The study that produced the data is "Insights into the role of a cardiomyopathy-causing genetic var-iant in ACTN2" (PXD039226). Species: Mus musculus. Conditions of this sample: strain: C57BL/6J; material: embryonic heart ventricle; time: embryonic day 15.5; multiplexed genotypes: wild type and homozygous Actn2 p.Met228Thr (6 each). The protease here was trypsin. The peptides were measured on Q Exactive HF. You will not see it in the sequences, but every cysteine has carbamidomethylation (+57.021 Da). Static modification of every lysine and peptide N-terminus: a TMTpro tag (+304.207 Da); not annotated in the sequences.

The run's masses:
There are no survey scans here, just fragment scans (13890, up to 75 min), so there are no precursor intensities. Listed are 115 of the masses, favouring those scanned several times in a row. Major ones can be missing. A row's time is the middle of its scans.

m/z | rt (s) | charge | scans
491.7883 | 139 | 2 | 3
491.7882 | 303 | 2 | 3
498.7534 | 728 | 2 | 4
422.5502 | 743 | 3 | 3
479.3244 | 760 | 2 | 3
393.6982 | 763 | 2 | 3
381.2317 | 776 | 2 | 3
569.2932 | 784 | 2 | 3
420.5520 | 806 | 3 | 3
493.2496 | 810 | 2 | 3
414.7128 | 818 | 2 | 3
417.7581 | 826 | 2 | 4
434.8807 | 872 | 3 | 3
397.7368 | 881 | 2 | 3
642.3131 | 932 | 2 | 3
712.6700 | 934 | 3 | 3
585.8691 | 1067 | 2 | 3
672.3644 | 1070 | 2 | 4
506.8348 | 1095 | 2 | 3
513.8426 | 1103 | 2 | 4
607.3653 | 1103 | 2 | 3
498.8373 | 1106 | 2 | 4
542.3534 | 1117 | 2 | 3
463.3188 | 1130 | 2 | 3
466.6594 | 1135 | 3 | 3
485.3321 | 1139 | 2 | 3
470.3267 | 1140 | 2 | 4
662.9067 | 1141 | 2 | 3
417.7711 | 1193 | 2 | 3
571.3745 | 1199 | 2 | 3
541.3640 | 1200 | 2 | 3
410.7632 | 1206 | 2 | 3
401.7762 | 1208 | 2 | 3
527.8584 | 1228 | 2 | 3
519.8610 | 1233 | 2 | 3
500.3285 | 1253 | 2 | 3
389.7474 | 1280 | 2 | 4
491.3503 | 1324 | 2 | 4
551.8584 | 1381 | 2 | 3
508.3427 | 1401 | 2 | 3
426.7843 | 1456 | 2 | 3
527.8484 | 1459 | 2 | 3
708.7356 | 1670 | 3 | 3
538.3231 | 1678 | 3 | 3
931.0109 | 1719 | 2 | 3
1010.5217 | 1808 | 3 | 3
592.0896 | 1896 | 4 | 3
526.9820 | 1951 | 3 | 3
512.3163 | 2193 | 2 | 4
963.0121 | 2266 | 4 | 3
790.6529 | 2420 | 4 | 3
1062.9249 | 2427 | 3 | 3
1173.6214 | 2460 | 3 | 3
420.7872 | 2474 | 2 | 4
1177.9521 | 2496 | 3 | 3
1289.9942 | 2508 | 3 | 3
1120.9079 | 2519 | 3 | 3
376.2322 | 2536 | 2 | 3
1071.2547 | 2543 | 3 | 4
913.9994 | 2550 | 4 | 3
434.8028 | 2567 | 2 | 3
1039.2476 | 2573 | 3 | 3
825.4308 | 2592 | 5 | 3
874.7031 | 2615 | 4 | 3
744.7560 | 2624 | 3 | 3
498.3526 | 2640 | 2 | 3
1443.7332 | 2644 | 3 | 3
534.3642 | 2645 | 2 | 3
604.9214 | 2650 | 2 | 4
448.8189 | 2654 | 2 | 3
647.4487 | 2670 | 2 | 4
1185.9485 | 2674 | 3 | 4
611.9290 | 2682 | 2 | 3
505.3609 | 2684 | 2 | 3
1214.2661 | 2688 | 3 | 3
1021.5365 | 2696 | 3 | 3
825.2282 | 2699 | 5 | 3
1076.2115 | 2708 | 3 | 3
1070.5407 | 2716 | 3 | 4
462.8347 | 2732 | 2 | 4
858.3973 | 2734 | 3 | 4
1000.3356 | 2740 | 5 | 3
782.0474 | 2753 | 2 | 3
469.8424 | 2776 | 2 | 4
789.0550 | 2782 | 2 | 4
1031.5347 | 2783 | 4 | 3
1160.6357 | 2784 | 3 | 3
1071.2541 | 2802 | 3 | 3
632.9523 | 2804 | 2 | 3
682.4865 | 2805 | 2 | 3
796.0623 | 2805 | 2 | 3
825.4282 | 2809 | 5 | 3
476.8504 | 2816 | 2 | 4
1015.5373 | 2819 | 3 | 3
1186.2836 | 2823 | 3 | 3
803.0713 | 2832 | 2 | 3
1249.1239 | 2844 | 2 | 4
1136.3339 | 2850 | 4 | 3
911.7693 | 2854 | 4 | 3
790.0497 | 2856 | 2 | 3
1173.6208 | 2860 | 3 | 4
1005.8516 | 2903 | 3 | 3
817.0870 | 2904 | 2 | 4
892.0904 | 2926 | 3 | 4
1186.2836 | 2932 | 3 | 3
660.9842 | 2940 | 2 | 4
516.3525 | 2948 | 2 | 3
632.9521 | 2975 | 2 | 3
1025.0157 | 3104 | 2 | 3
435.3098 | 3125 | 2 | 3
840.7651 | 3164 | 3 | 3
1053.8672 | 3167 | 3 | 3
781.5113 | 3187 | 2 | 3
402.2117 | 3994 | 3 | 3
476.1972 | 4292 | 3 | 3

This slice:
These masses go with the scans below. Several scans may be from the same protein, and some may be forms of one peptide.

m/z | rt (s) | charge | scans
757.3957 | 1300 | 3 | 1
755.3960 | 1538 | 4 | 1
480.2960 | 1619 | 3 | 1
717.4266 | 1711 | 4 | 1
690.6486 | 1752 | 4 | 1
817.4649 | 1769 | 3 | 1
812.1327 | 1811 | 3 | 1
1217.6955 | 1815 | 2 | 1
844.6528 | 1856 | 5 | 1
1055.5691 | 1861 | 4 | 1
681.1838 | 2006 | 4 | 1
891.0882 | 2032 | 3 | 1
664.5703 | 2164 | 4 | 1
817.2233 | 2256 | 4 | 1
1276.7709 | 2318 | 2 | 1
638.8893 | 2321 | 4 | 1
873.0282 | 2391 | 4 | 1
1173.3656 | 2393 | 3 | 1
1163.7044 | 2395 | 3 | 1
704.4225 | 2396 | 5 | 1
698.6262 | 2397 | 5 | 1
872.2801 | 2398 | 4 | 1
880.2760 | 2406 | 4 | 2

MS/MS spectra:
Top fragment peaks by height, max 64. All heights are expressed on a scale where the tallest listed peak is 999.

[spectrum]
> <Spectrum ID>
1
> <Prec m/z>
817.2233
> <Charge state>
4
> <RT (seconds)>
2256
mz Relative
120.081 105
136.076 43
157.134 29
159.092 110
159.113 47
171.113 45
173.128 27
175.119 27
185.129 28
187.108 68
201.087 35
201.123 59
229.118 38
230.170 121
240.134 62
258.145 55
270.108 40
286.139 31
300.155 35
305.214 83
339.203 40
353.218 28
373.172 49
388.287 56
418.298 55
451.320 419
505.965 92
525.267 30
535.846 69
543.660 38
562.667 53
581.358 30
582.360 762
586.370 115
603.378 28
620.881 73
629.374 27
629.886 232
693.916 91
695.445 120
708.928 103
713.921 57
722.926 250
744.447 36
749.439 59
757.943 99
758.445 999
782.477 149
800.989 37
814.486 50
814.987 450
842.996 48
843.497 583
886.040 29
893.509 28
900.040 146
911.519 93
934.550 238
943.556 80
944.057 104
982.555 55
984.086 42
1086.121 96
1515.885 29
What each peak is:
y1 +K: 451.320
y2 +M: 582.360
y3 +I: 695.445
y4 +S: 782.477
y5 +E: 911.519
y6 +A: 982.555
b1 +L: 418.298
b4^2 +KGY: 535.846
b5^2 +T: 586.370
b6^2 +S: 629.886
b7^2 +W: 722.926
b8 +A: 1515.885
b8^2: 758.445
b9^2 +I: 814.987
b10^2 +G: 843.497
b11^2 +L: 900.040
b12^2 +S: 943.556
b15^2 +VAD: 1086.121
y5-H2O: 893.509
b6-H2O^2: 620.881
b7-H2O^2: 713.921
b8-H2O^2: 749.439
b12-H2O^2: 934.550
b13-H2O^2: 984.086
int(AI-CO): 157.134
int(SV-CO): 159.113
int(IG): 171.113
int(LS-CO): 173.128
int(AI): 185.129
int(SV): 187.108
int(AE): 201.087
int(LS): 201.123
int(DL): 229.118
int(GLS-H2O): 240.134
int(GLS): 258.145
int(VAD): 286.139
int(ADL): 300.155
int(SVAD): 373.172
imm(Y): 136.076
imm(W): 159.092
cleaved tag: 305.214
b12^2 M+1: 944.057
Possible peptides:
- LKGYTSWAIGLSVADLAESIMK [secure, 99%]

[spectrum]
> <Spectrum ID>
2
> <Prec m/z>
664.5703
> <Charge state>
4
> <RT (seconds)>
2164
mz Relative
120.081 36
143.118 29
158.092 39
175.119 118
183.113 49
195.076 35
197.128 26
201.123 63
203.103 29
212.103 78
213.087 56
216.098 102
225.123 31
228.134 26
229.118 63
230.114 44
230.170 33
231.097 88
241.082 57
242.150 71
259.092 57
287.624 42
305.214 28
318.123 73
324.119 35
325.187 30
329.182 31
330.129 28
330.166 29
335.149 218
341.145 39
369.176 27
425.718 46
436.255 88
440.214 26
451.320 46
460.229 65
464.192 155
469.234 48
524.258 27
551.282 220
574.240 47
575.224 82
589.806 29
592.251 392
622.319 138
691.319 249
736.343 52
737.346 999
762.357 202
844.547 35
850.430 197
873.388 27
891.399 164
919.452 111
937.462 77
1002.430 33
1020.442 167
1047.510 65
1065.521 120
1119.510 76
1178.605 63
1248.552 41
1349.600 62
What each peak is:
y1 +R: 175.119
y2 +C: 335.149
y3 +E: 464.192
y4 +Q: 592.251
y5 +V: 691.319
y6 +A: 762.357
y7 +E: 891.399
y8 +E: 1020.442
y9 +V: 1119.510
y10 +E: 1248.552
y11 +T: 1349.600
b1 +M: 436.255
b2 +D: 551.282
b3 +A: 622.319
b4 +D: 737.346
b5 +L: 850.430
b6 +S: 937.462
b7 +Q: 1065.521
b8 +L: 1178.605
y1-NH3: 158.092
y2-NH3: 318.123
y4-H2O: 574.240
y4-NH3: 575.224
y4-H2O^2: 287.624
y7-H2O: 873.388
y8-H2O: 1002.430
b6-H2O: 919.452
b7-H2O: 1047.510
int(LS-H2O): 183.113
int(LS): 201.123
int(TE-CO): 203.103
int(QT-H2O): 212.103
int(TE-H2O): 213.087
int(SQ): 216.098
int(VQ): 228.134
int(DL): 229.118
int(QT): 230.114
int(TE): 231.097
int(EE-H2O): 241.082
int(QL): 242.150
int(EE): 259.092
int(LSQ): 329.182
int(EEA): 330.129
int(TEV): 330.166
cleaved tag: 305.214
Possible peptides:
- MDADLSQLQTEVEEAVQECR [secure, 99%]

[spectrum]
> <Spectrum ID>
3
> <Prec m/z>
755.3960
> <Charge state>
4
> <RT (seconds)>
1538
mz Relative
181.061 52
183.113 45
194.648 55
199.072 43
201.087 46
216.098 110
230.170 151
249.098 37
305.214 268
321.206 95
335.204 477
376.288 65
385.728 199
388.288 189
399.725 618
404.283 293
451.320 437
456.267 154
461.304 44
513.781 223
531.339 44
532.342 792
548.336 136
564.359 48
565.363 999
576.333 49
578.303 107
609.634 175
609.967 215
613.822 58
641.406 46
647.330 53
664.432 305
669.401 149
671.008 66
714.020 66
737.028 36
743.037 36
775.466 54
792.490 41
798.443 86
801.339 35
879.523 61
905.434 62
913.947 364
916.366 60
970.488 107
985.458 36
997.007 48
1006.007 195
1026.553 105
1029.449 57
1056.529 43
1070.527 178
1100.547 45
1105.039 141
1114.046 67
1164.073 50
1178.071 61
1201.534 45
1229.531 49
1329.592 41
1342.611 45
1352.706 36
What each peak is:
y1 +K: 451.320
y2 +N: 565.363
y3 +V: 664.432
y4 +Q: 792.490
y5 +S: 879.523
y15^2: 997.007
b1 +V: 404.283
b2 +Q: 532.342
b3 +H: 669.401
b3^2: 335.204
b4 +E: 798.443
b4^2: 399.725
b5^2 +L: 456.267
b6 +D: 1026.553
b6^2: 513.781
b7^2 +E: 578.303
b8^2 +A: 613.822
b13^2: 913.947
b13^3: 609.634
b14^2 +I: 970.488
b14^3: 647.330
b15^2 +A: 1006.007
b15^3: 671.008
b16^2 +E: 1070.527
b16^3: 714.020
b17^2 +S: 1114.046
b17^3: 743.037
b18^2 +Q: 1178.071
y2-NH3: 548.336
y4-NH3: 775.466
b13-NH3^2: 905.434
b17-H2O^2: 1105.039
a1: 376.288
a3: 641.406
int(EA): 201.087
int(SQ): 216.098
cleaved tag: 305.214
b13^3 M+1: 609.967
Possible peptides:
- VQHELDEAEERADIAESQVNK [secure, 99%]

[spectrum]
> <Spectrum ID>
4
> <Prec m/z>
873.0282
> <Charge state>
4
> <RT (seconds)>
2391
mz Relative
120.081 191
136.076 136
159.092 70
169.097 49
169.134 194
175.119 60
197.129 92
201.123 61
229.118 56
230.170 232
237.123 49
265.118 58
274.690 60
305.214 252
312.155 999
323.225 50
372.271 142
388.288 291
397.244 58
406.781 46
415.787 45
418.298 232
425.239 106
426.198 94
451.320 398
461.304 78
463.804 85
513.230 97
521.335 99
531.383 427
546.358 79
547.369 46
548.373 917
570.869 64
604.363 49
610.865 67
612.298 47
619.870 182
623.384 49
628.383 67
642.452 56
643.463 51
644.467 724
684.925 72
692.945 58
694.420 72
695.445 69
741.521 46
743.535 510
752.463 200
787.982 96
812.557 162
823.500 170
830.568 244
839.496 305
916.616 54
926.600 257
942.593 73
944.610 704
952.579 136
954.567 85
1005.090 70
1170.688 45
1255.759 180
What each peak is:
y1 +K: 451.320
y2 +P: 548.373
y2^2: 274.690
y3 +F: 695.445
y4 +G: 752.463
y5 +S: 839.496
y6 +I: 952.579
y7^2 +K: 692.945
b1 +L: 418.298
b2 +L: 531.383
b3 +I: 644.467
b4 +V: 743.535
b5 +S: 830.568
b6 +N: 944.610
b9 +PVD: 1255.759
b5-H2O: 812.557
b6-H2O: 926.600
a6: 916.616
int(PV-CO): 169.134
int(PV): 197.129
int(IS): 201.123
int(DI): 229.118
int(TY-CO): 237.123
int(TY): 265.118
int(PVD): 312.155
int(PVDI): 425.239
int(NPVD): 426.198
imm(F): 120.081
imm(Y): 136.076
imm(W): 159.092
cleaved tag: 305.214
Possible peptides:
- LLIVSNPVDILTYVAWKISGFPK with an M+3 precursor [secure, 99%]

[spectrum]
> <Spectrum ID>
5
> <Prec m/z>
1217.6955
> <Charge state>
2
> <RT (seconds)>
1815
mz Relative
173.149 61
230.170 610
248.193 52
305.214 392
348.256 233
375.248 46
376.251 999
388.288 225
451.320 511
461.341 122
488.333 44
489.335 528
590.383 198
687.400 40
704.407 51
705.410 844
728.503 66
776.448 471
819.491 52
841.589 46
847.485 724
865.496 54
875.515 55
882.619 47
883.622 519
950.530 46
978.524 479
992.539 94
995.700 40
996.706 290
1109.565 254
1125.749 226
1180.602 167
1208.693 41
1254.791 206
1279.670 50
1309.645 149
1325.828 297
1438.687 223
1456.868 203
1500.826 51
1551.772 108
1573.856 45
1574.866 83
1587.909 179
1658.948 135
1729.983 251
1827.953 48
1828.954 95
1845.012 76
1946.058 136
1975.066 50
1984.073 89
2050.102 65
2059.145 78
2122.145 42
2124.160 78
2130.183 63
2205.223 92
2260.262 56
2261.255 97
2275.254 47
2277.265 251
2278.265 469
What each peak is:
y1 +K: 451.320
y2 +K: 883.622
y3 +L: 996.706
y4 +E: 1125.749
y5 +E: 1254.791
y6 +A: 1325.828
y7 +M: 1456.868
y8 +M: 1587.909
y9 +A: 1658.948
y10 +A: 1729.983
y10^2: 865.496
y11 +D: 1845.012
y12 +T: 1946.058
y13 +I: 2059.145
b1 +A: 376.251
b2 +I: 489.335
b3 +T: 590.383
b4 +D: 705.410
b5 +A: 776.448
b6 +A: 847.485
b7 +M: 978.524
b8 +M: 1109.565
b9 +A: 1180.602
b10 +E: 1309.645
b11 +E: 1438.687
b12 +L: 1551.772
b13 +K: 1984.073
b13^2: 992.539
b4-H2O: 687.400
a1: 348.256
a2: 461.341
a6: 819.491
a7: 950.530
prec-H2O^2: 1208.693
cleaved tag: 305.214
Possible peptides:
- AITDAAMMAEELKK [secure, 99%]

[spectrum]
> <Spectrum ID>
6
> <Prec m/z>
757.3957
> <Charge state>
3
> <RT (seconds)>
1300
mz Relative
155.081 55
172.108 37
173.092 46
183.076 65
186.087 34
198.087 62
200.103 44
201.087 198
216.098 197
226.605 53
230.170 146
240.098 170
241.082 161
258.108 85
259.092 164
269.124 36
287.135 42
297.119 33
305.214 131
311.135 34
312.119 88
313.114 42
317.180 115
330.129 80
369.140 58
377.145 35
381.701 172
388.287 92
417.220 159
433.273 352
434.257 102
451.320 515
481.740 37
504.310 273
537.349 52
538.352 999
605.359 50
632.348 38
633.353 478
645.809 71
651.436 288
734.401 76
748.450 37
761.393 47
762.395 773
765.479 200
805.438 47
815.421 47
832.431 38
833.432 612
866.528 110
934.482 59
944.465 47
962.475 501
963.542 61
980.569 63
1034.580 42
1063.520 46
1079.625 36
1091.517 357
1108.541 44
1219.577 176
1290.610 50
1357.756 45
What each peak is:
y1 +K: 451.320
y2 +S: 538.352
y3 +L: 651.436
y4 +N: 765.479
y5 +T: 866.528
y6 +N: 980.569
b1 +Q: 433.273
b2 +A: 504.310
b3 +E: 633.353
b4 +E: 762.395
b5 +A: 833.432
b6 +E: 962.475
b7 +E: 1091.517
b8 +Q: 1219.577
b9 +A: 1290.610
y4-NH3: 748.450
y6-NH3: 963.542
y7-NH3: 1034.580
b5-H2O: 815.421
b6-H2O: 944.465
a3: 605.359
a4: 734.401
a5: 805.438
a6: 934.482
a7: 1063.520
int(QA-CO): 172.108
int(AE-CO): 173.092
int(AE-H2O): 183.076
int(AN): 186.087
int(NT-H2O): 198.087
int(QA): 200.103
int(AE): 201.087
int(NT): 216.098
int(EQ-H2O): 240.098
int(EE-H2O): 241.082
int(EQ): 258.108
int(EE): 259.092
int(ANT-H2O): 269.124
int(ANT): 287.135
int(AEE-H2O): 312.119
int(AEE): 330.129
cleaved tag: 305.214
Possible peptides:
- QAEEAEEQANTNLSK [secure, 99%]

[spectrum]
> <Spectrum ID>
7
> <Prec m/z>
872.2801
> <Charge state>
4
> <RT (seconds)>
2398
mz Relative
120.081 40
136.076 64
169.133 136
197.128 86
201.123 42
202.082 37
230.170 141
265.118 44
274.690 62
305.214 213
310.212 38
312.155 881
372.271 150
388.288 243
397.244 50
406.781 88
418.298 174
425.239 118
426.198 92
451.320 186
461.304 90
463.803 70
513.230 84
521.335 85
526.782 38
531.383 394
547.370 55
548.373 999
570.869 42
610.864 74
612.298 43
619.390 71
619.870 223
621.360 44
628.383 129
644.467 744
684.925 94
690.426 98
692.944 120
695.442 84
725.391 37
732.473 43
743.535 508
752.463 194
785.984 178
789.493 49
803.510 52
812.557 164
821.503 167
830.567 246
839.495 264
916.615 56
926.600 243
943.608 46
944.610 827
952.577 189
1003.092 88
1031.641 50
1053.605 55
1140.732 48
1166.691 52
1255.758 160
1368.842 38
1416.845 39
What each peak is:
y1 +K: 451.320
y2 +P: 548.373
y2^2: 274.690
y3 +F: 695.442
y4 +G: 752.463
y5 +S: 839.495
y6 +I: 952.577
y7^2 +K: 692.944
y8^2 +W: 785.984
y9^2 +A: 821.503
y12^2 +TYV: 1003.092
b1 +L: 418.298
b2 +L: 531.383
b3 +I: 644.467
b4 +V: 743.535
b5 +S: 830.567
b6 +N: 944.610
b8 +PV: 1140.732
b9 +D: 1255.758
b10 +I: 1368.842
b5-H2O: 812.557
b6-H2O: 926.600
a6: 916.615
int(PV-CO): 169.133
int(PV): 197.128
int(IS): 201.123
int(SN): 202.082
int(TY): 265.118
int(PVD): 312.155
int(PVDI): 425.239
int(NPVD): 426.198
int(WK): 619.390
int(AWK): 690.426
int(WKI): 732.473
int(VAWK): 789.493
int(AWKI): 803.510
imm(F): 120.081
imm(Y): 136.076
cleaved tag: 305.214
Possible peptides:
- LLIVSNPVDILTYVAWKISGFPK [secure, 99%]

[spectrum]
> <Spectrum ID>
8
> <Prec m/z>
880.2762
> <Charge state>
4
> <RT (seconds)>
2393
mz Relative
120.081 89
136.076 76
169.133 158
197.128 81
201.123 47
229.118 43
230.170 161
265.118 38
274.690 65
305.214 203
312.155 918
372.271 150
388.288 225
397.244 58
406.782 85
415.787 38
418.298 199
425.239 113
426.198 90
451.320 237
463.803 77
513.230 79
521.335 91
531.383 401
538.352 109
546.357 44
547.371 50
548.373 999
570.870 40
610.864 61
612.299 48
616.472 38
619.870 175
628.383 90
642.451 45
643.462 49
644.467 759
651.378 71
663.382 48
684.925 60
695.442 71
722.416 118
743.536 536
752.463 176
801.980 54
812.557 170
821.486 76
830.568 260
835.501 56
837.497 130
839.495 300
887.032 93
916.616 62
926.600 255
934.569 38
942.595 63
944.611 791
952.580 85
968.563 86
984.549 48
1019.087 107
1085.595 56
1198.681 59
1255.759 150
Relative to scan 7, the neutral mass is about 31.98 Da heavier. The peaks in common include scan 7's b9, y1, y2, y2^2, y3, y4, y5 and y6. Moved by the same mass, divided by the ion's charge: scan 7's y8^2 to 801.980, y9^2 to 837.497, y12^2 to 1019.087.
What each peak is:
y1 +K: 451.320
y2 +P: 548.373
y2^2: 274.690
y3 +F: 695.442
y4 +G: 752.463
y5 +S: 839.495
y6 +I: 952.580
y8^2 +W[+31.9898]K: 801.980
y9^2 +A: 837.497
y10^2 +V: 887.032
y11^2 +Y: 968.563
y12^2 +T: 1019.087
b1 +L: 418.298
b2 +L: 531.383
b3 +I: 644.467
b4 +V: 743.536
b5 +S: 830.568
b6 +N: 944.611
b9 +PVD: 1255.759
y5-H2O: 821.486
y6-H2O: 934.569
b5-H2O: 812.557
b6-H2O: 926.600
a3: 616.472
a6: 916.616
int(PV-CO): 169.133
int(PV): 197.128
int(IS): 201.123
int(DI): 229.118
int(TY): 265.118
int(PVD): 312.155
int(PVDI): 425.239
int(NPVD): 426.198
int(W[+31.9898]K): 651.378
int(AW[+31.9898]K): 722.416
int(AW[+31.9898]KI): 835.501
imm(F): 120.081
imm(Y): 136.076
cleaved tag: 305.214
Possible peptides:
- LLIVSNPVDILTYVAW[+31.9898]KISGFPK [probable, 90%]

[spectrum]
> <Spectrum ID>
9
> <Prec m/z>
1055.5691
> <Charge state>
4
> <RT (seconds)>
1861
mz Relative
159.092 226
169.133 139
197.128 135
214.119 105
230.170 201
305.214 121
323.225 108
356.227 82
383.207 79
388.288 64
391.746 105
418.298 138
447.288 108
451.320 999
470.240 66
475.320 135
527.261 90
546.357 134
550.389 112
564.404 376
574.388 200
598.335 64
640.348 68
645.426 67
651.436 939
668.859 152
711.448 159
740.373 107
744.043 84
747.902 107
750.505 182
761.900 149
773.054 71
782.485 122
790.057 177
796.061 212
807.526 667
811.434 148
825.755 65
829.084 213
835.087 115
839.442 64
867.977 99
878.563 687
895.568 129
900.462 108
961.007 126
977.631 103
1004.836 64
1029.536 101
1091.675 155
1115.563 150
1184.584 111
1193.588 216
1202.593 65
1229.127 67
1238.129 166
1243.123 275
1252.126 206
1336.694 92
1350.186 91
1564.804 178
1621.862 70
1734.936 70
What each peak is:
y1 +K: 451.320
y2 +L: 564.404
y3 +S: 651.436
y4 +V: 750.505
y5 +G: 807.526
y6 +A: 878.563
y7 +V: 977.631
y8 +N: 1091.675
b1 +L: 418.298
b2 +G: 475.320
b3 +V: 574.388
b4 +H: 711.448
b4^2: 356.227
b5 +A: 782.485
b5^2: 391.746
b6 +L: 895.568
b9^2 +SCH: 640.348
b10^2 +G: 668.859
b11^2 +W: 761.900
b12 +V: 1621.862
b12^2: 811.434
b13 +L: 1734.936
b13^2: 867.977
b15^2 +GE: 961.007
b16^2 +H: 1029.536
b18^2 +GD: 1115.563
b18^3: 744.043
b19^3 +S: 773.054
b20^2 +S: 1202.593
b21^2 +V: 1252.126
b21^3: 835.087
b23^2 +PV: 1350.186
b23^3: 900.462
b20-H2O^2: 1193.588
b21-H2O^2: 1243.123
int(VP-CO): 169.133
int(VP): 197.128
int(VN): 214.119
int(PVW): 383.207
int(PVWS): 470.240
int(PVWSG): 527.261
imm(W): 159.092
cleaved tag: 305.214
Possible peptides:
- LGVHALSCHGWVLGEHGDSSVPVWSGVNVAGVSLK [probable, 90%]

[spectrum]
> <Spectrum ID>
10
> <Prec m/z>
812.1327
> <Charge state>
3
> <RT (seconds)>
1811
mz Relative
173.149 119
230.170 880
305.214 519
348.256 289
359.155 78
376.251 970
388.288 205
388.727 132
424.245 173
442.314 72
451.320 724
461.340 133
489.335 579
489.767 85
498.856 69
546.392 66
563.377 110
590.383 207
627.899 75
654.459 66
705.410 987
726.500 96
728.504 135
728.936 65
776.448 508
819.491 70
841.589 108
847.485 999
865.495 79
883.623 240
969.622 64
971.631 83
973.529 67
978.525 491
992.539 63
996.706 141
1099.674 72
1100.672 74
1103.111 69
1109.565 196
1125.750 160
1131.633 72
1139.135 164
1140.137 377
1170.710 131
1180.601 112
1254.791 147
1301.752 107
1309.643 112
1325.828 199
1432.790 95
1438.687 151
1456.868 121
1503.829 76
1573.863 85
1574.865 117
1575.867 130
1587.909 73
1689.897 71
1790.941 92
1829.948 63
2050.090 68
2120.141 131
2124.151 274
Same neutral mass as scan 5, in a different charge state and at about the same time. Shared peaks include scan 5's y2, y3, y4, y5, y6, y7, y8 and y10^2.
What each peak is:
y1 +K: 451.320
y2 +K: 883.623
y2^2: 442.314
y3 +L: 996.706
y3^2: 498.856
y4 +E: 1125.750
y4^2: 563.377
y5 +E: 1254.791
y5^2: 627.899
y6 +A: 1325.828
y7 +M: 1456.868
y7^2: 728.936
y8 +M: 1587.909
y10^2 +AA: 865.495
y12^2 +TD: 973.529
b1 +A: 376.251
b2 +I: 489.335
b3 +T: 590.383
b4 +D: 705.410
b5 +A: 776.448
b6 +A: 847.485
b7 +M: 978.525
b8 +M: 1109.565
b9 +A: 1180.601
b10 +E: 1309.643
b11 +E: 1438.687
b13^2 +LK: 992.539
a1: 348.256
a2: 461.340
a6: 819.491
int(TDAA): 359.155
int(LK): 546.392
cleaved tag: 305.214
Possible peptides:
- AITDAAMMAEELKK [secure, 99%]

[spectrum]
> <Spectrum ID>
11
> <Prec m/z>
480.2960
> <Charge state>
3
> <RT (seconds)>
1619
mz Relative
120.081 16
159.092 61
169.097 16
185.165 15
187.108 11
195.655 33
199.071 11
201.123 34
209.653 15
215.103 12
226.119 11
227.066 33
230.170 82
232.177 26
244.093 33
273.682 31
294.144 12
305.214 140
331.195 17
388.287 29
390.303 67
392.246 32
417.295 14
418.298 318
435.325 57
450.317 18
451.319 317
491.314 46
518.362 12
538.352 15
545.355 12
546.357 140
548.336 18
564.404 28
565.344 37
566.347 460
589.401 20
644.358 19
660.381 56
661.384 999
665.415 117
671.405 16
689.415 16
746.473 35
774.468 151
What each peak is:
y1 +K: 451.319
y2 +D: 566.347
y3 +V: 665.415
b1 +L: 418.298
b2 +Q: 546.357
b3 +D: 661.384
b4 +L: 774.468
y2-H2O: 548.336
b3-NH3: 644.358
a1: 390.303
a2: 518.362
a4: 746.473
int(VD-CO): 187.108
int(VD): 215.103
int(QD): 244.093
cleaved tag: 305.214
Possible peptides:
- LQDLVDK [secure, 99%]

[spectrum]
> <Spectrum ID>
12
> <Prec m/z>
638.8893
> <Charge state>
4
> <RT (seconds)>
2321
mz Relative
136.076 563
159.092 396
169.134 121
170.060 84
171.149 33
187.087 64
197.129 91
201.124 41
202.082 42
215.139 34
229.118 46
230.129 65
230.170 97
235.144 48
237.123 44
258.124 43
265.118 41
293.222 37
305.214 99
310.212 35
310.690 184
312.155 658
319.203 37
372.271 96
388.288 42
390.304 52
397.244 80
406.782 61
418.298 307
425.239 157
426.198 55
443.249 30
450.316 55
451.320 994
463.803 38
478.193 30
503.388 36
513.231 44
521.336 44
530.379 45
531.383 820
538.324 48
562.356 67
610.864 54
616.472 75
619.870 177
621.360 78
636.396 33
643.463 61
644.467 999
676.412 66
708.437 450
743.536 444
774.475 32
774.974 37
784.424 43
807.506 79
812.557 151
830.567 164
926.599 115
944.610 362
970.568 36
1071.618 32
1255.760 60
Compared with scan 7, this peptide measures about 933.56 Da lighter. The peaks in common include scan 7's b1, b2, b3, b4, b5, b6, b9 and y1. Moved by the same mass, divided by the ion's charge: that scan's y8^2 to 319.203 (y2^2 here).
What each peak is:
y1 +K: 451.320
y2^2 +W: 319.203
y3 +A: 708.437
y4 +V: 807.506
y5 +Y: 970.568
y6 +T: 1071.618
b1 +L: 418.298
b2 +L: 531.383
b3 +I: 644.467
b4 +V: 743.536
b5 +S: 830.567
b6 +N: 944.610
b9 +PVD: 1255.760
y2-NH3^2: 310.690
b5-H2O: 812.557
b6-H2O: 926.599
a1: 390.304
a2: 503.388
a3: 616.472
int(PV-CO): 169.134
int(PV): 197.129
int(DI-CO): 201.124
int(SN): 202.082
int(LT): 215.139
int(DI): 229.118
int(AW-CO): 230.129
int(TY-CO): 237.123
int(AW): 258.124
int(TY): 265.118
int(PVD): 312.155
int(PVDI): 425.239
int(NPVD): 426.198
int(DILT): 443.249
int(PVDIL): 538.324
imm(Y): 136.076
imm(W): 159.092
cleaved tag: 305.214
Possible peptides:
- LLIVSNPVDILTYVAWK [secure, 99%]

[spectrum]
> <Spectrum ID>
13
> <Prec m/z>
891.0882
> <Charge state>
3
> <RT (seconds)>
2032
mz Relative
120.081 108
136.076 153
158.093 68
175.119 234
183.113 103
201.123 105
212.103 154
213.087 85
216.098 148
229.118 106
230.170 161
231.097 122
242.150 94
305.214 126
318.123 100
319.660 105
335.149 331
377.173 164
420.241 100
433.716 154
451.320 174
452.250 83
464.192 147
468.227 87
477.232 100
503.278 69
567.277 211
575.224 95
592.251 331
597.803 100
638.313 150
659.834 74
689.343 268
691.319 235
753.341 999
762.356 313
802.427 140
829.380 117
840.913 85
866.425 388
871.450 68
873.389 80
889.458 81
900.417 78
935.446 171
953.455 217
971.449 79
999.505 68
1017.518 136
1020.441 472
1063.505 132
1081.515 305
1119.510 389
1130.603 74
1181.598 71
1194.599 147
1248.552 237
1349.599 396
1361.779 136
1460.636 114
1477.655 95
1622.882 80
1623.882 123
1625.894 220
Against scan 2, this peptide measures about 15.99 Da heavier. Recurring here: scan 2's y3, y4, y5, y6, y8, y9, y10 and y11. Moved by the same mass: that scan's b1 to 452.250, b2 to 567.277, b3 to 638.313, b4 to 753.341, b5 to 866.425.
What each peak is:
y1 +R: 175.119
y2 +C: 335.149
y3 +E: 464.192
y4 +Q: 592.251
y5 +V: 691.319
y6 +A: 762.356
y8 +EE: 1020.441
y9 +V: 1119.510
y10 +E: 1248.552
y11 +T: 1349.599
y12 +Q: 1477.655
b1 +M[+15.9949]: 452.250
b2 +D: 567.277
b3 +A: 638.313
b4 +D: 753.341
b5 +L: 866.425
b6 +S: 953.455
b7 +Q: 1081.515
b8 +L: 1194.599
y1-NH3: 158.093
y2-NH3: 318.123
y4-NH3: 575.224
y7-H2O: 873.389
y12-NH3: 1460.636
b2-CH4SO: 503.278
b4-CH4SO: 689.343
b5-CH4SO: 802.427
b6-CH4SO: 889.458
b6-H2O: 935.446
b7-CH4SO: 1017.518
b7-H2O: 1063.505
b8-CH4SO: 1130.603
int(LS-H2O): 183.113
int(LS): 201.123
int(TE-H2O): 213.087
int(SQ): 216.098
int(DL): 229.118
int(TE): 231.097
int(QL): 242.150
cleaved tag: 305.214
Possible peptides:
- M[+15.9949]DADLSQLQTEVEEAVQECR [secure, 99%]

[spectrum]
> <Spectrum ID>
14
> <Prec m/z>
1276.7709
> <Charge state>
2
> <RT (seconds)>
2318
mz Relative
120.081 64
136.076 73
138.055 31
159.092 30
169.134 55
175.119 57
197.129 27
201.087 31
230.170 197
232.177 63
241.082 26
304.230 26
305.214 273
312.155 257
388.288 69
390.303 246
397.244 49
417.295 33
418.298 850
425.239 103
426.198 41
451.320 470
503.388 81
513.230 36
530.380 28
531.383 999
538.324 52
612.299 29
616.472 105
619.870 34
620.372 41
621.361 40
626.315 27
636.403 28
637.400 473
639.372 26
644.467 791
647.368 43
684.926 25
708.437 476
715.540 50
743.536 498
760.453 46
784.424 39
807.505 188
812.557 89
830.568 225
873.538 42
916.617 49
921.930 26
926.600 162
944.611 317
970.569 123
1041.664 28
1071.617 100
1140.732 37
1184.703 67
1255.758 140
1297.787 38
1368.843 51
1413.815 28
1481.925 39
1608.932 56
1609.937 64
Same neutral mass as scan 12, at another charge and at about the same time. The peaks in common include that scan's b5, b6, b9, y1, y3, y4, y5 and y6.
What each peak is:
y1 +K: 451.320
y2 +W: 637.400
y3 +A: 708.437
y4 +V: 807.505
y5 +Y: 970.569
y6 +T: 1071.617
y7 +L: 1184.703
y8 +I: 1297.787
y11 +PVD: 1608.932
b1 +L: 418.298
b2 +L: 531.383
b3 +I: 644.467
b4 +V: 743.536
b5 +S: 830.568
b6 +N: 944.611
b7 +P: 1041.664
b8 +V: 1140.732
b9 +D: 1255.758
b10 +I: 1368.843
b11 +L: 1481.925
y2-NH3: 620.372
b5-H2O: 812.557
b6-H2O: 926.600
a1: 390.303
a2: 503.388
a3: 616.472
a4: 715.540
a6: 916.617
int(PV-CO): 169.134
int(PV): 197.129
int(PVD): 312.155
int(PVDI): 425.239
int(NPVD): 426.198
int(PVDIL): 538.324
int(PVDILT): 639.372
imm(Y): 136.076
imm(W): 159.092
cleaved tag: 305.214
y11 M+1: 1609.937
Possible peptides:
- LLIVSNPVDILTYVAWK [secure, 99%]

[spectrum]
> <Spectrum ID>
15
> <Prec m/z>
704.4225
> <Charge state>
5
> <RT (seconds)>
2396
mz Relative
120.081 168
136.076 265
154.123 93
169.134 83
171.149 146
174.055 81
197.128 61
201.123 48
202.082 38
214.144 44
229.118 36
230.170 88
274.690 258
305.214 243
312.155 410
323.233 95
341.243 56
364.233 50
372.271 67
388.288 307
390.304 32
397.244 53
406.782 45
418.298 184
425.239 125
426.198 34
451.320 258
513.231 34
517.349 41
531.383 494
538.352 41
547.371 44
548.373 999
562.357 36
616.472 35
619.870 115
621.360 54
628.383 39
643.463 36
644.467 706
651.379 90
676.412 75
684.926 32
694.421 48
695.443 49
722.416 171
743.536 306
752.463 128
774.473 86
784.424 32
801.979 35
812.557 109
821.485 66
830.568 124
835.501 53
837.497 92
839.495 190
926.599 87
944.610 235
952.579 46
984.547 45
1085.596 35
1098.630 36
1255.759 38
The same neutral mass as scan 8, at another charge and at about the same time. The peaks in common include scan 8's y2, y2^2, y3, y4, y5, y6, y8^2 and y9^2.
What each peak is:
y1 +K: 451.320
y2 +P: 548.373
y2^2: 274.690
y3 +F: 695.443
y4 +G: 752.463
y5 +S: 839.495
y6 +I: 952.579
y8^2 +W[+31.9898]K: 801.979
y9^2 +A: 837.497
b1 +L: 418.298
b2 +L: 531.383
b3 +I: 644.467
b4 +V: 743.536
b5 +S: 830.568
b6 +N: 944.610
b9 +PVD: 1255.759
y5-H2O: 821.485
b5-H2O: 812.557
b6-H2O: 926.599
a1: 390.304
a3: 616.472
int(PV-CO): 169.134
int(PV): 197.128
int(IS): 201.123
int(SN): 202.082
int(DI): 229.118
int(PVD): 312.155
int(PVDI): 425.239
int(NPVD): 426.198
int(W[+31.9898]K): 651.379
int(AW[+31.9898]K): 722.416
int(AW[+31.9898]KI): 835.501
imm(F): 120.081
imm(Y): 136.076
cleaved tag: 305.214
Possible peptides:
- LLIVSNPVDILTYVAW[+31.9898]KISGFPK [probable, 90%]

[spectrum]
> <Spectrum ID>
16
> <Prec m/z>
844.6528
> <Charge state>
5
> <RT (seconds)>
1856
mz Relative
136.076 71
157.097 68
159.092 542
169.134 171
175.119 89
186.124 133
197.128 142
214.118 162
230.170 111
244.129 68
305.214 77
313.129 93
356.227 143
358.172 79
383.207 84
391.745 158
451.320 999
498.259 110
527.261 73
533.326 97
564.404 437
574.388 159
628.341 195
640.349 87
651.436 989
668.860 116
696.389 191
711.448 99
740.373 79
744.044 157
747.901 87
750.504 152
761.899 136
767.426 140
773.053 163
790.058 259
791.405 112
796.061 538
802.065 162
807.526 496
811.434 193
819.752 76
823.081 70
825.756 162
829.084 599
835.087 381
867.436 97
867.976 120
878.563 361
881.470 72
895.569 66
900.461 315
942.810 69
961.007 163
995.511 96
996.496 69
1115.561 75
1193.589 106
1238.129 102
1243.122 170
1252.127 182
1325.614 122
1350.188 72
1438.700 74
The same neutral mass as scan 9, in a different charge state and at about the same time. Shared peaks include that scan's b23^2, b23^3, y1, y2, y3, y4, y5 and y6.
What each peak is:
y1 +K: 451.320
y2 +L: 564.404
y3 +S: 651.436
y4 +V: 750.504
y5 +G: 807.526
y6 +A: 878.563
b3 +LGV: 574.388
b4 +H: 711.448
b4^2: 356.227
b5^2 +A: 391.745
b6 +L: 895.569
b9^2 +SCH: 640.349
b10^2 +G: 668.860
b11^2 +W: 761.899
b12^2 +V: 811.434
b13^2 +L: 867.976
b15^2 +GE: 961.007
b18^2 +HGD: 1115.561
b18^3: 744.044
b19^3 +S: 773.053
b20^3 +S: 802.065
b21^2 +V: 1252.127
b21^3: 835.087
b22^3 +P: 867.436
b23^2 +V: 1350.188
b23^3: 900.461
b20-H2O^2: 1193.589
b21-H2O^2: 1243.122
int(GV): 157.097
int(VP-CO): 169.134
int(VN-CO): 186.124
int(VP): 197.128
int(VN): 214.118
int(SGV): 244.129
int(SGVN): 358.172
int(PVW): 383.207
int(PVWSG): 527.261
imm(W): 159.092
cleaved tag: 305.214
Possible peptides:
- LGVHALSCHGWVLGEHGDSSVPVWSGVNVAGVSLK [secure, 99%]
Probably co-isolated: DLYANNVLSGGTTMYPGIADR [z=3] - y1 175.119, b2 533.326, y6 628.341, b3 696.389, b4 767.426, y7 791.405, b5 881.470, b6 995.511, y13 1325.614, y14 1438.700

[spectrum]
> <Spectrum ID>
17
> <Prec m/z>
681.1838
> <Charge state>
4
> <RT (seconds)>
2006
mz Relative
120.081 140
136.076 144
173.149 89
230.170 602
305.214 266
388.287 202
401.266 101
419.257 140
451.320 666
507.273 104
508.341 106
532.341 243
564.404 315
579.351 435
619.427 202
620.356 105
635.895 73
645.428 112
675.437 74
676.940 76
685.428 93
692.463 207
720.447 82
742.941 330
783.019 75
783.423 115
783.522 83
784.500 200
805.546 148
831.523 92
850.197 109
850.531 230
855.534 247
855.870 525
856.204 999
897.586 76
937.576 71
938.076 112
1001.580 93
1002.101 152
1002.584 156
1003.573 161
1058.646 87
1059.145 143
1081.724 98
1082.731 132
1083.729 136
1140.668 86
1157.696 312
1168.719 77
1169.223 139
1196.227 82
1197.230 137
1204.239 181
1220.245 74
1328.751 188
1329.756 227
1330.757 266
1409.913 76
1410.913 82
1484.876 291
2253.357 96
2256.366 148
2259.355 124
What each peak is:
y1 +K: 451.320
y2 +L: 564.404
y3 +Q: 692.463
y4 +L: 805.546
y5^2 +K: 619.427
y6^2 +D: 676.940
y8^2 +LV: 783.019
b1 +N: 419.257
b2 +L: 532.341
b3 +L: 645.428
b4^2 +R: 401.266
b7 +LQD: 1157.696
b7^2: 579.351
b8^2 +L: 635.895
b9^2 +V: 685.428
b10 +D: 1484.876
b10^2: 742.941
y3-NH3: 675.437
y9-H2O^2: 831.523
b4-H2O: 783.522
b4-NH3: 784.500
b5-NH3: 897.586
b7-NH3: 1140.668
cleaved tag: 305.214
Possible peptides:
- NLLRLQDLVDKLQLK [secure, 99%]

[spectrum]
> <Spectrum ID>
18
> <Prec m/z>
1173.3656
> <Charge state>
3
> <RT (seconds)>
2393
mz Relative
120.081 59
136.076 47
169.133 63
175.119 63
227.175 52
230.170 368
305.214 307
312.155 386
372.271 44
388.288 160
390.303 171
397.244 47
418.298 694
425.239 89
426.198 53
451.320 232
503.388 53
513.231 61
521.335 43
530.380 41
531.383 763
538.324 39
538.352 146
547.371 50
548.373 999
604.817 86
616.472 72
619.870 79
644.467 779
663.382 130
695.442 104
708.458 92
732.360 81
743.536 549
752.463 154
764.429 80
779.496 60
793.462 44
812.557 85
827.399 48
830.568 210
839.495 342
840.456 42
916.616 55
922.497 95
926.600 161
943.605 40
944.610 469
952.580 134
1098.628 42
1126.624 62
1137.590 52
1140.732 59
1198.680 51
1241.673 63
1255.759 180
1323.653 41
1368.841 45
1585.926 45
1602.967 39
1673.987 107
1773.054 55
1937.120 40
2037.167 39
Same neutral mass as scan 8, in a different charge state and at about the same time. Shared peaks include scan 8's b6, b9, y1, y2, y3, y4, y5 and y6.
What each peak is:
y1 +K: 451.320
y2 +P: 548.373
y3 +F: 695.442
y4 +G: 752.463
y5 +S: 839.495
y6 +I: 952.580
y9 +AW[+31.9898]K: 1673.987
y10 +V: 1773.054
y12 +TY: 2037.167
b1 +L: 418.298
b2 +L: 531.383
b3 +I: 644.467
b4 +V: 743.536
b5 +S: 830.568
b6 +N: 944.610
b8 +PV: 1140.732
b9 +D: 1255.759
b10 +I: 1368.841
y8-NH3: 1585.926
y8-NH3^2: 793.462
b5-H2O: 812.557
b6-H2O: 926.600
a1: 390.303
a2: 503.388
a3: 616.472
a6: 916.616
int(LI): 227.175
int(PVD): 312.155
int(PVDI): 425.239
int(NPVD): 426.198
int(PVDIL): 538.324
imm(F): 120.081
imm(Y): 136.076
cleaved tag: 305.214
Possible peptides:
- LLIVSNPVDILTYVAW[+31.9898]KISGFPK [probable, 90%]

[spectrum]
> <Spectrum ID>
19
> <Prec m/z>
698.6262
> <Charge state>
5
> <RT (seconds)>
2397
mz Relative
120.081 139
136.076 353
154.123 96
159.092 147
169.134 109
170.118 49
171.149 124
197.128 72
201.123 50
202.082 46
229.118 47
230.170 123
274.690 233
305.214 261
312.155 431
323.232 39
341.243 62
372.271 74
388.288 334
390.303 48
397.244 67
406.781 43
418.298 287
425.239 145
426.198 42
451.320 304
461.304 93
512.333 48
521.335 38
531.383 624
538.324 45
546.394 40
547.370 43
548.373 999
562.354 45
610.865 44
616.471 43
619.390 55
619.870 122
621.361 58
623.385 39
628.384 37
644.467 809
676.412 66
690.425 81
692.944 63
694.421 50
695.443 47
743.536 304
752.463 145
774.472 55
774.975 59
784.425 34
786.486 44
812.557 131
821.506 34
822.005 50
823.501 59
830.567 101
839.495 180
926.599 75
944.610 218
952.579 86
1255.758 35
What each peak is:
y1 +K: 451.320
y2 +P: 548.373
y2^2: 274.690
y3 +F: 695.443
y4 +G: 752.463
y5 +S: 839.495
y6 +I: 952.579
y7^2 +K: 692.944
y9^2 +AW: 821.506
b1 +L: 418.298
b2 +L: 531.383
b3 +I: 644.467
b4 +V: 743.536
b5 +S: 830.567
b6 +N: 944.610
b9 +PVD: 1255.758
b5-H2O: 812.557
b6-H2O: 926.599
a1: 390.303
a3: 616.471
prec-H2O^5: 694.421
int(PV-CO): 169.134
int(PV): 197.128
int(IS): 201.123
int(SN): 202.082
int(DI): 229.118
int(PVD): 312.155
int(PVDI): 425.239
int(NPVD): 426.198
int(PVDIL): 538.324
int(KI): 546.394
int(WK): 619.390
int(AWK): 690.425
imm(F): 120.081
imm(Y): 136.076
imm(W): 159.092
cleaved tag: 305.214
y9^2 M+1: 822.005
Possible peptides:
- LLIVSNPVDILTYVAWKISGFPK with an M+3 precursor [secure, 99%]

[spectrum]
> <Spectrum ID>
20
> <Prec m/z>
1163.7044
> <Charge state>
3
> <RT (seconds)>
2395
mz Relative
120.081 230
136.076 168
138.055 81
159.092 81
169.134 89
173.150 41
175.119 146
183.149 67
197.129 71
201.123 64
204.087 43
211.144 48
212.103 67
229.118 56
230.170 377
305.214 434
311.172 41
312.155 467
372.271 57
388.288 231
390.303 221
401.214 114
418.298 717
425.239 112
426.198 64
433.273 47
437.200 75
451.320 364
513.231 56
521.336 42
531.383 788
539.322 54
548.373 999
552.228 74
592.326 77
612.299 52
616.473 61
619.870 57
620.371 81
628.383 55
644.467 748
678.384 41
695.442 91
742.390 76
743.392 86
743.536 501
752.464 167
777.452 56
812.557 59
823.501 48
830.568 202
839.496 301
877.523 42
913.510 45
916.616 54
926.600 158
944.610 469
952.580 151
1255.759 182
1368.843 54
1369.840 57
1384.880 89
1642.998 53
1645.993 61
What each peak is:
y1 +K: 451.320
y2 +P: 548.373
y3 +F: 695.442
y4 +G: 752.464
y5 +S: 839.496
y6 +I: 952.580
y7 +K: 1384.880
b1 +L: 418.298
b2 +L: 531.383
b3 +I: 644.467
b4 +V: 743.536
b5 +S: 830.568
b6 +N: 944.610
b9 +PVD: 1255.759
b10 +I: 1368.843
b5-H2O: 812.557
b6-H2O: 926.600
a1: 390.303
a3: 616.473
a6: 916.616
int(PV-CO): 169.134
int(PV): 197.129
int(IS): 201.123
int(NP): 212.103
int(DI): 229.118
int(NPV): 311.172
int(PVD): 312.155
int(PVDI): 425.239
int(NPVD): 426.198
imm(F): 120.081
imm(Y): 136.076
imm(W): 159.092
cleaved tag: 305.214
b10 M+1: 1369.840
Possible peptides:
- LLIVSNPVDILTYVAWKISGFPK with an M+3 precursor [secure, 99%]

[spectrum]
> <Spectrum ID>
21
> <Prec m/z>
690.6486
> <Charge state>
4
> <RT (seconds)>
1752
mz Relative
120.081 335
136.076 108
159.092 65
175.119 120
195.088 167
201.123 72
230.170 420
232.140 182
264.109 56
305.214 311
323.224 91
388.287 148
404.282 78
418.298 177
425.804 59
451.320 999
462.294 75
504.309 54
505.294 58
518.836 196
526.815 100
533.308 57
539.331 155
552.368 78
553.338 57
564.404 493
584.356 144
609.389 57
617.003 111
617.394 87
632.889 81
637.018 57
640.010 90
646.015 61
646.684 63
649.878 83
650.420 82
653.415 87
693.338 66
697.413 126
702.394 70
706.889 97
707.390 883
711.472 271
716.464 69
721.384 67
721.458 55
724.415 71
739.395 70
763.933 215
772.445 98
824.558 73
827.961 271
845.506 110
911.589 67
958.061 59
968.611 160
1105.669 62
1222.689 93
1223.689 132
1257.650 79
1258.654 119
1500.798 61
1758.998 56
What each peak is:
y1 +K: 451.320
y2 +L: 564.404
y3 +F: 711.472
y4 +L: 824.558
y5 +S: 911.589
y6 +G: 968.611
y7 +H: 1105.669
y7^2: 553.338
b1 +L: 418.298
b2^2 +K: 425.804
b4^2 +GE: 518.836
b5^2 +M: 584.356
b6^2 +M: 649.878
b7^2 +D: 707.390
b8^2 +L: 763.933
b9^2 +Q: 827.961
b11^3 +HG: 617.003
b12^3 +S: 646.015
int(HG): 195.088
int(SL): 201.123
imm(F): 120.081
cleaved tag: 305.214
Possible peptides:
- LKGEMMDLQHGSLFLK [secure, 99%]

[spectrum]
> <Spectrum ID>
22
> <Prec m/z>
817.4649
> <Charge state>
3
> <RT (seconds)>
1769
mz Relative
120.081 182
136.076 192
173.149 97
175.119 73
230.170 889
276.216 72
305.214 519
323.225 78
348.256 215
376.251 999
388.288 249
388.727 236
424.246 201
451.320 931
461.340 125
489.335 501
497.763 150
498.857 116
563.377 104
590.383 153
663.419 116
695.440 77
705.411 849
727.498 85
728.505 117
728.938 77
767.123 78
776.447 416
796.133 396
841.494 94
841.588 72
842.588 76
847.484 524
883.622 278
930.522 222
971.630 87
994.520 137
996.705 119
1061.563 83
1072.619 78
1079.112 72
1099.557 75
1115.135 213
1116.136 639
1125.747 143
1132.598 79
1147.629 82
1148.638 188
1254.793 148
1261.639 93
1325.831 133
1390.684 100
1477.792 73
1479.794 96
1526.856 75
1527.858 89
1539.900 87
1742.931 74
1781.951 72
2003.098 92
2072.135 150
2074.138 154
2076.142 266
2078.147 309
Against scan 5, this peptide measures about 16.00 Da heavier. The peaks in common include scan 5's b5, b6, y1, y2, y3, y4, y5 and y6. Moved by the same mass: scan 5's b7 to 994.520.
What each peak is:
y1 +K: 451.320
y2 +K: 883.622
y3 +L: 996.705
y3^2: 498.857
y4 +E: 1125.747
y4^2: 563.377
y5 +E: 1254.793
y6 +A: 1325.831
y6^2: 663.419
y7^2 +M: 728.938
b1 +A: 376.251
b2 +I: 489.335
b3 +T: 590.383
b4 +D: 705.411
b5 +A: 776.447
b6 +A: 847.484
b7 +M[+15.9949]: 994.520
y8-CH4SO: 1539.900
b7-CH4SO: 930.522
b8-CH4SO: 1061.563
b9-CH4SO: 1132.598
b10-CH4SO: 1261.639
b11-CH4SO: 1390.684
a1: 348.256
a2: 461.340
prec-CH4SO^3: 796.133
cleaved tag: 305.214
Possible peptides:
- AITDAAM[+15.9949]MAEELKK [secure, 99%]

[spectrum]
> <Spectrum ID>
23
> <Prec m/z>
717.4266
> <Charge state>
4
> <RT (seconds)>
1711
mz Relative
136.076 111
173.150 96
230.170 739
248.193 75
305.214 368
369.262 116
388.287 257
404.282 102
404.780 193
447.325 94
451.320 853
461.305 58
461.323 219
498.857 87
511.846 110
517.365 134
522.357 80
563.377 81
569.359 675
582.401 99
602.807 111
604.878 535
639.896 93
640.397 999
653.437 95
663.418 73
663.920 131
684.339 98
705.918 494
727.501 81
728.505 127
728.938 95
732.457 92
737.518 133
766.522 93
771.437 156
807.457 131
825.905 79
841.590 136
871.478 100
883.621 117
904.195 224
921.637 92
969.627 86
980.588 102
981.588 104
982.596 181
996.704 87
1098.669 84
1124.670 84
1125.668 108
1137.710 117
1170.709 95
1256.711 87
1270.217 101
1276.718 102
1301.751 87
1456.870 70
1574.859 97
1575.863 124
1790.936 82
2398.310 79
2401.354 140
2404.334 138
Against scan 5, this peptide measures about 432.30 Da heavier. Shared peaks include that scan's y1, y2, y3 and y7. Shifted by that mass: that scan's b2 to 921.637 (b3 here), b4 to 1137.710 (b5 here).
What each peak is:
y1 +K: 451.320
y2 +K: 883.621
y3 +L: 996.704
y3^2: 498.857
y4^2 +E: 563.377
y6^2 +AE: 663.418
y7 +M: 1456.870
y7^2: 728.938
b1 +K: 737.518
b1^2: 369.262
b2^2 +A: 404.780
b3 +I: 921.637
b3^2: 461.323
b4^2 +T: 511.846
b5 +D: 1137.710
b5^2: 569.359
b6^2 +A: 604.878
b7^2 +A: 640.397
b8^2 +M: 705.918
b9^2 +M: 771.437
b11^2 +AE: 871.478
cleaved tag: 305.214
Possible peptides:
- KAITDAAMMAEELKK [secure, 99%]

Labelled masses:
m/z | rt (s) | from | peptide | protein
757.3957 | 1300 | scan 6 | QAEEAEEQANTNLSK | Myh7 (or a close relative)
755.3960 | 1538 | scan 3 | VQHELDEAEERADIAESQVNK | Myh7 (or a close relative)
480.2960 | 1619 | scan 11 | LQDLVDK | Myh7 (or a close relative)
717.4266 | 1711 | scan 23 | KAITDAAMMAEELKK | Myh7 (or a close relative)
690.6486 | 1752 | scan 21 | LKGEMMDLQHGSLFLK | Ldha
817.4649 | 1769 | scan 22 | AITDAAM[+15.9949]MAEELKK | Myh7 (or a close relative)
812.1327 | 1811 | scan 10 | AITDAAMMAEELKK | Myh7 (or a close relative)
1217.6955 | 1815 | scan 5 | AITDAAMMAEELKK | Myh7 (or a close relative)
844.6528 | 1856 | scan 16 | LGVHALSCHGWVLGEHGDSSVPVWSGVNVAGVSLK | Ldha
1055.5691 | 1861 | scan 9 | LGVHALSCHGWVLGEHGDSSVPVWSGVNVAGVSLK | Ldha
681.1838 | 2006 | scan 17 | NLLRLQDLVDKLQLK | Myh7
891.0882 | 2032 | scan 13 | M[+15.9949]DADLSQLQTEVEEAVQECR | Myh7
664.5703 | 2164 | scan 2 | MDADLSQLQTEVEEAVQECR | Myh7
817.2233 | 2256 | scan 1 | LKGYTSWAIGLSVADLAESIMK | Ldha
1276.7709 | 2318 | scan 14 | LLIVSNPVDILTYVAWK | Ldha
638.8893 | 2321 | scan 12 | LLIVSNPVDILTYVAWK | Ldha
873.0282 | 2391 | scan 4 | LLIVSNPVDILTYVAWKISGFPK with an M+3 precursor | Ldha
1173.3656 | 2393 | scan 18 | LLIVSNPVDILTYVAW[+31.9898]KISGFPK | Ldha
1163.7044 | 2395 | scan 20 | LLIVSNPVDILTYVAWKISGFPK with an M+3 precursor | Ldha
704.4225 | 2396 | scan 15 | LLIVSNPVDILTYVAW[+31.9898]KISGFPK | Ldha
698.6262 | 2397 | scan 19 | LLIVSNPVDILTYVAWKISGFPK with an M+3 precursor | Ldha
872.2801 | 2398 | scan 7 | LLIVSNPVDILTYVAWKISGFPK | Ldha
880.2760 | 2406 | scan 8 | LLIVSNPVDILTYVAW[+31.9898]KISGFPK | Ldha

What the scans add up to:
- Scans 1, 4, 7, 8, 9, 12, 14, 15, 16, 18, 19, 20 and 21: 5 peptides of L-lactate dehydrogenase A chain (Ldha, P06151). These scans cover residues 58-73, 133-155, 178-212 and 244-265 of its 332 residues.
- Scans 2, 3, 5, 6, 10, 11, 13, 17, 22 and 23: 7 peptides of Myosin-7 (Myh7, Q91Z83). These scans cover residues 1730-1749, 1757-1771, 1860-1874, 1881-1895 and 1899-1919 of its 1935 residues. 5 of the peptides could also come from a close relative.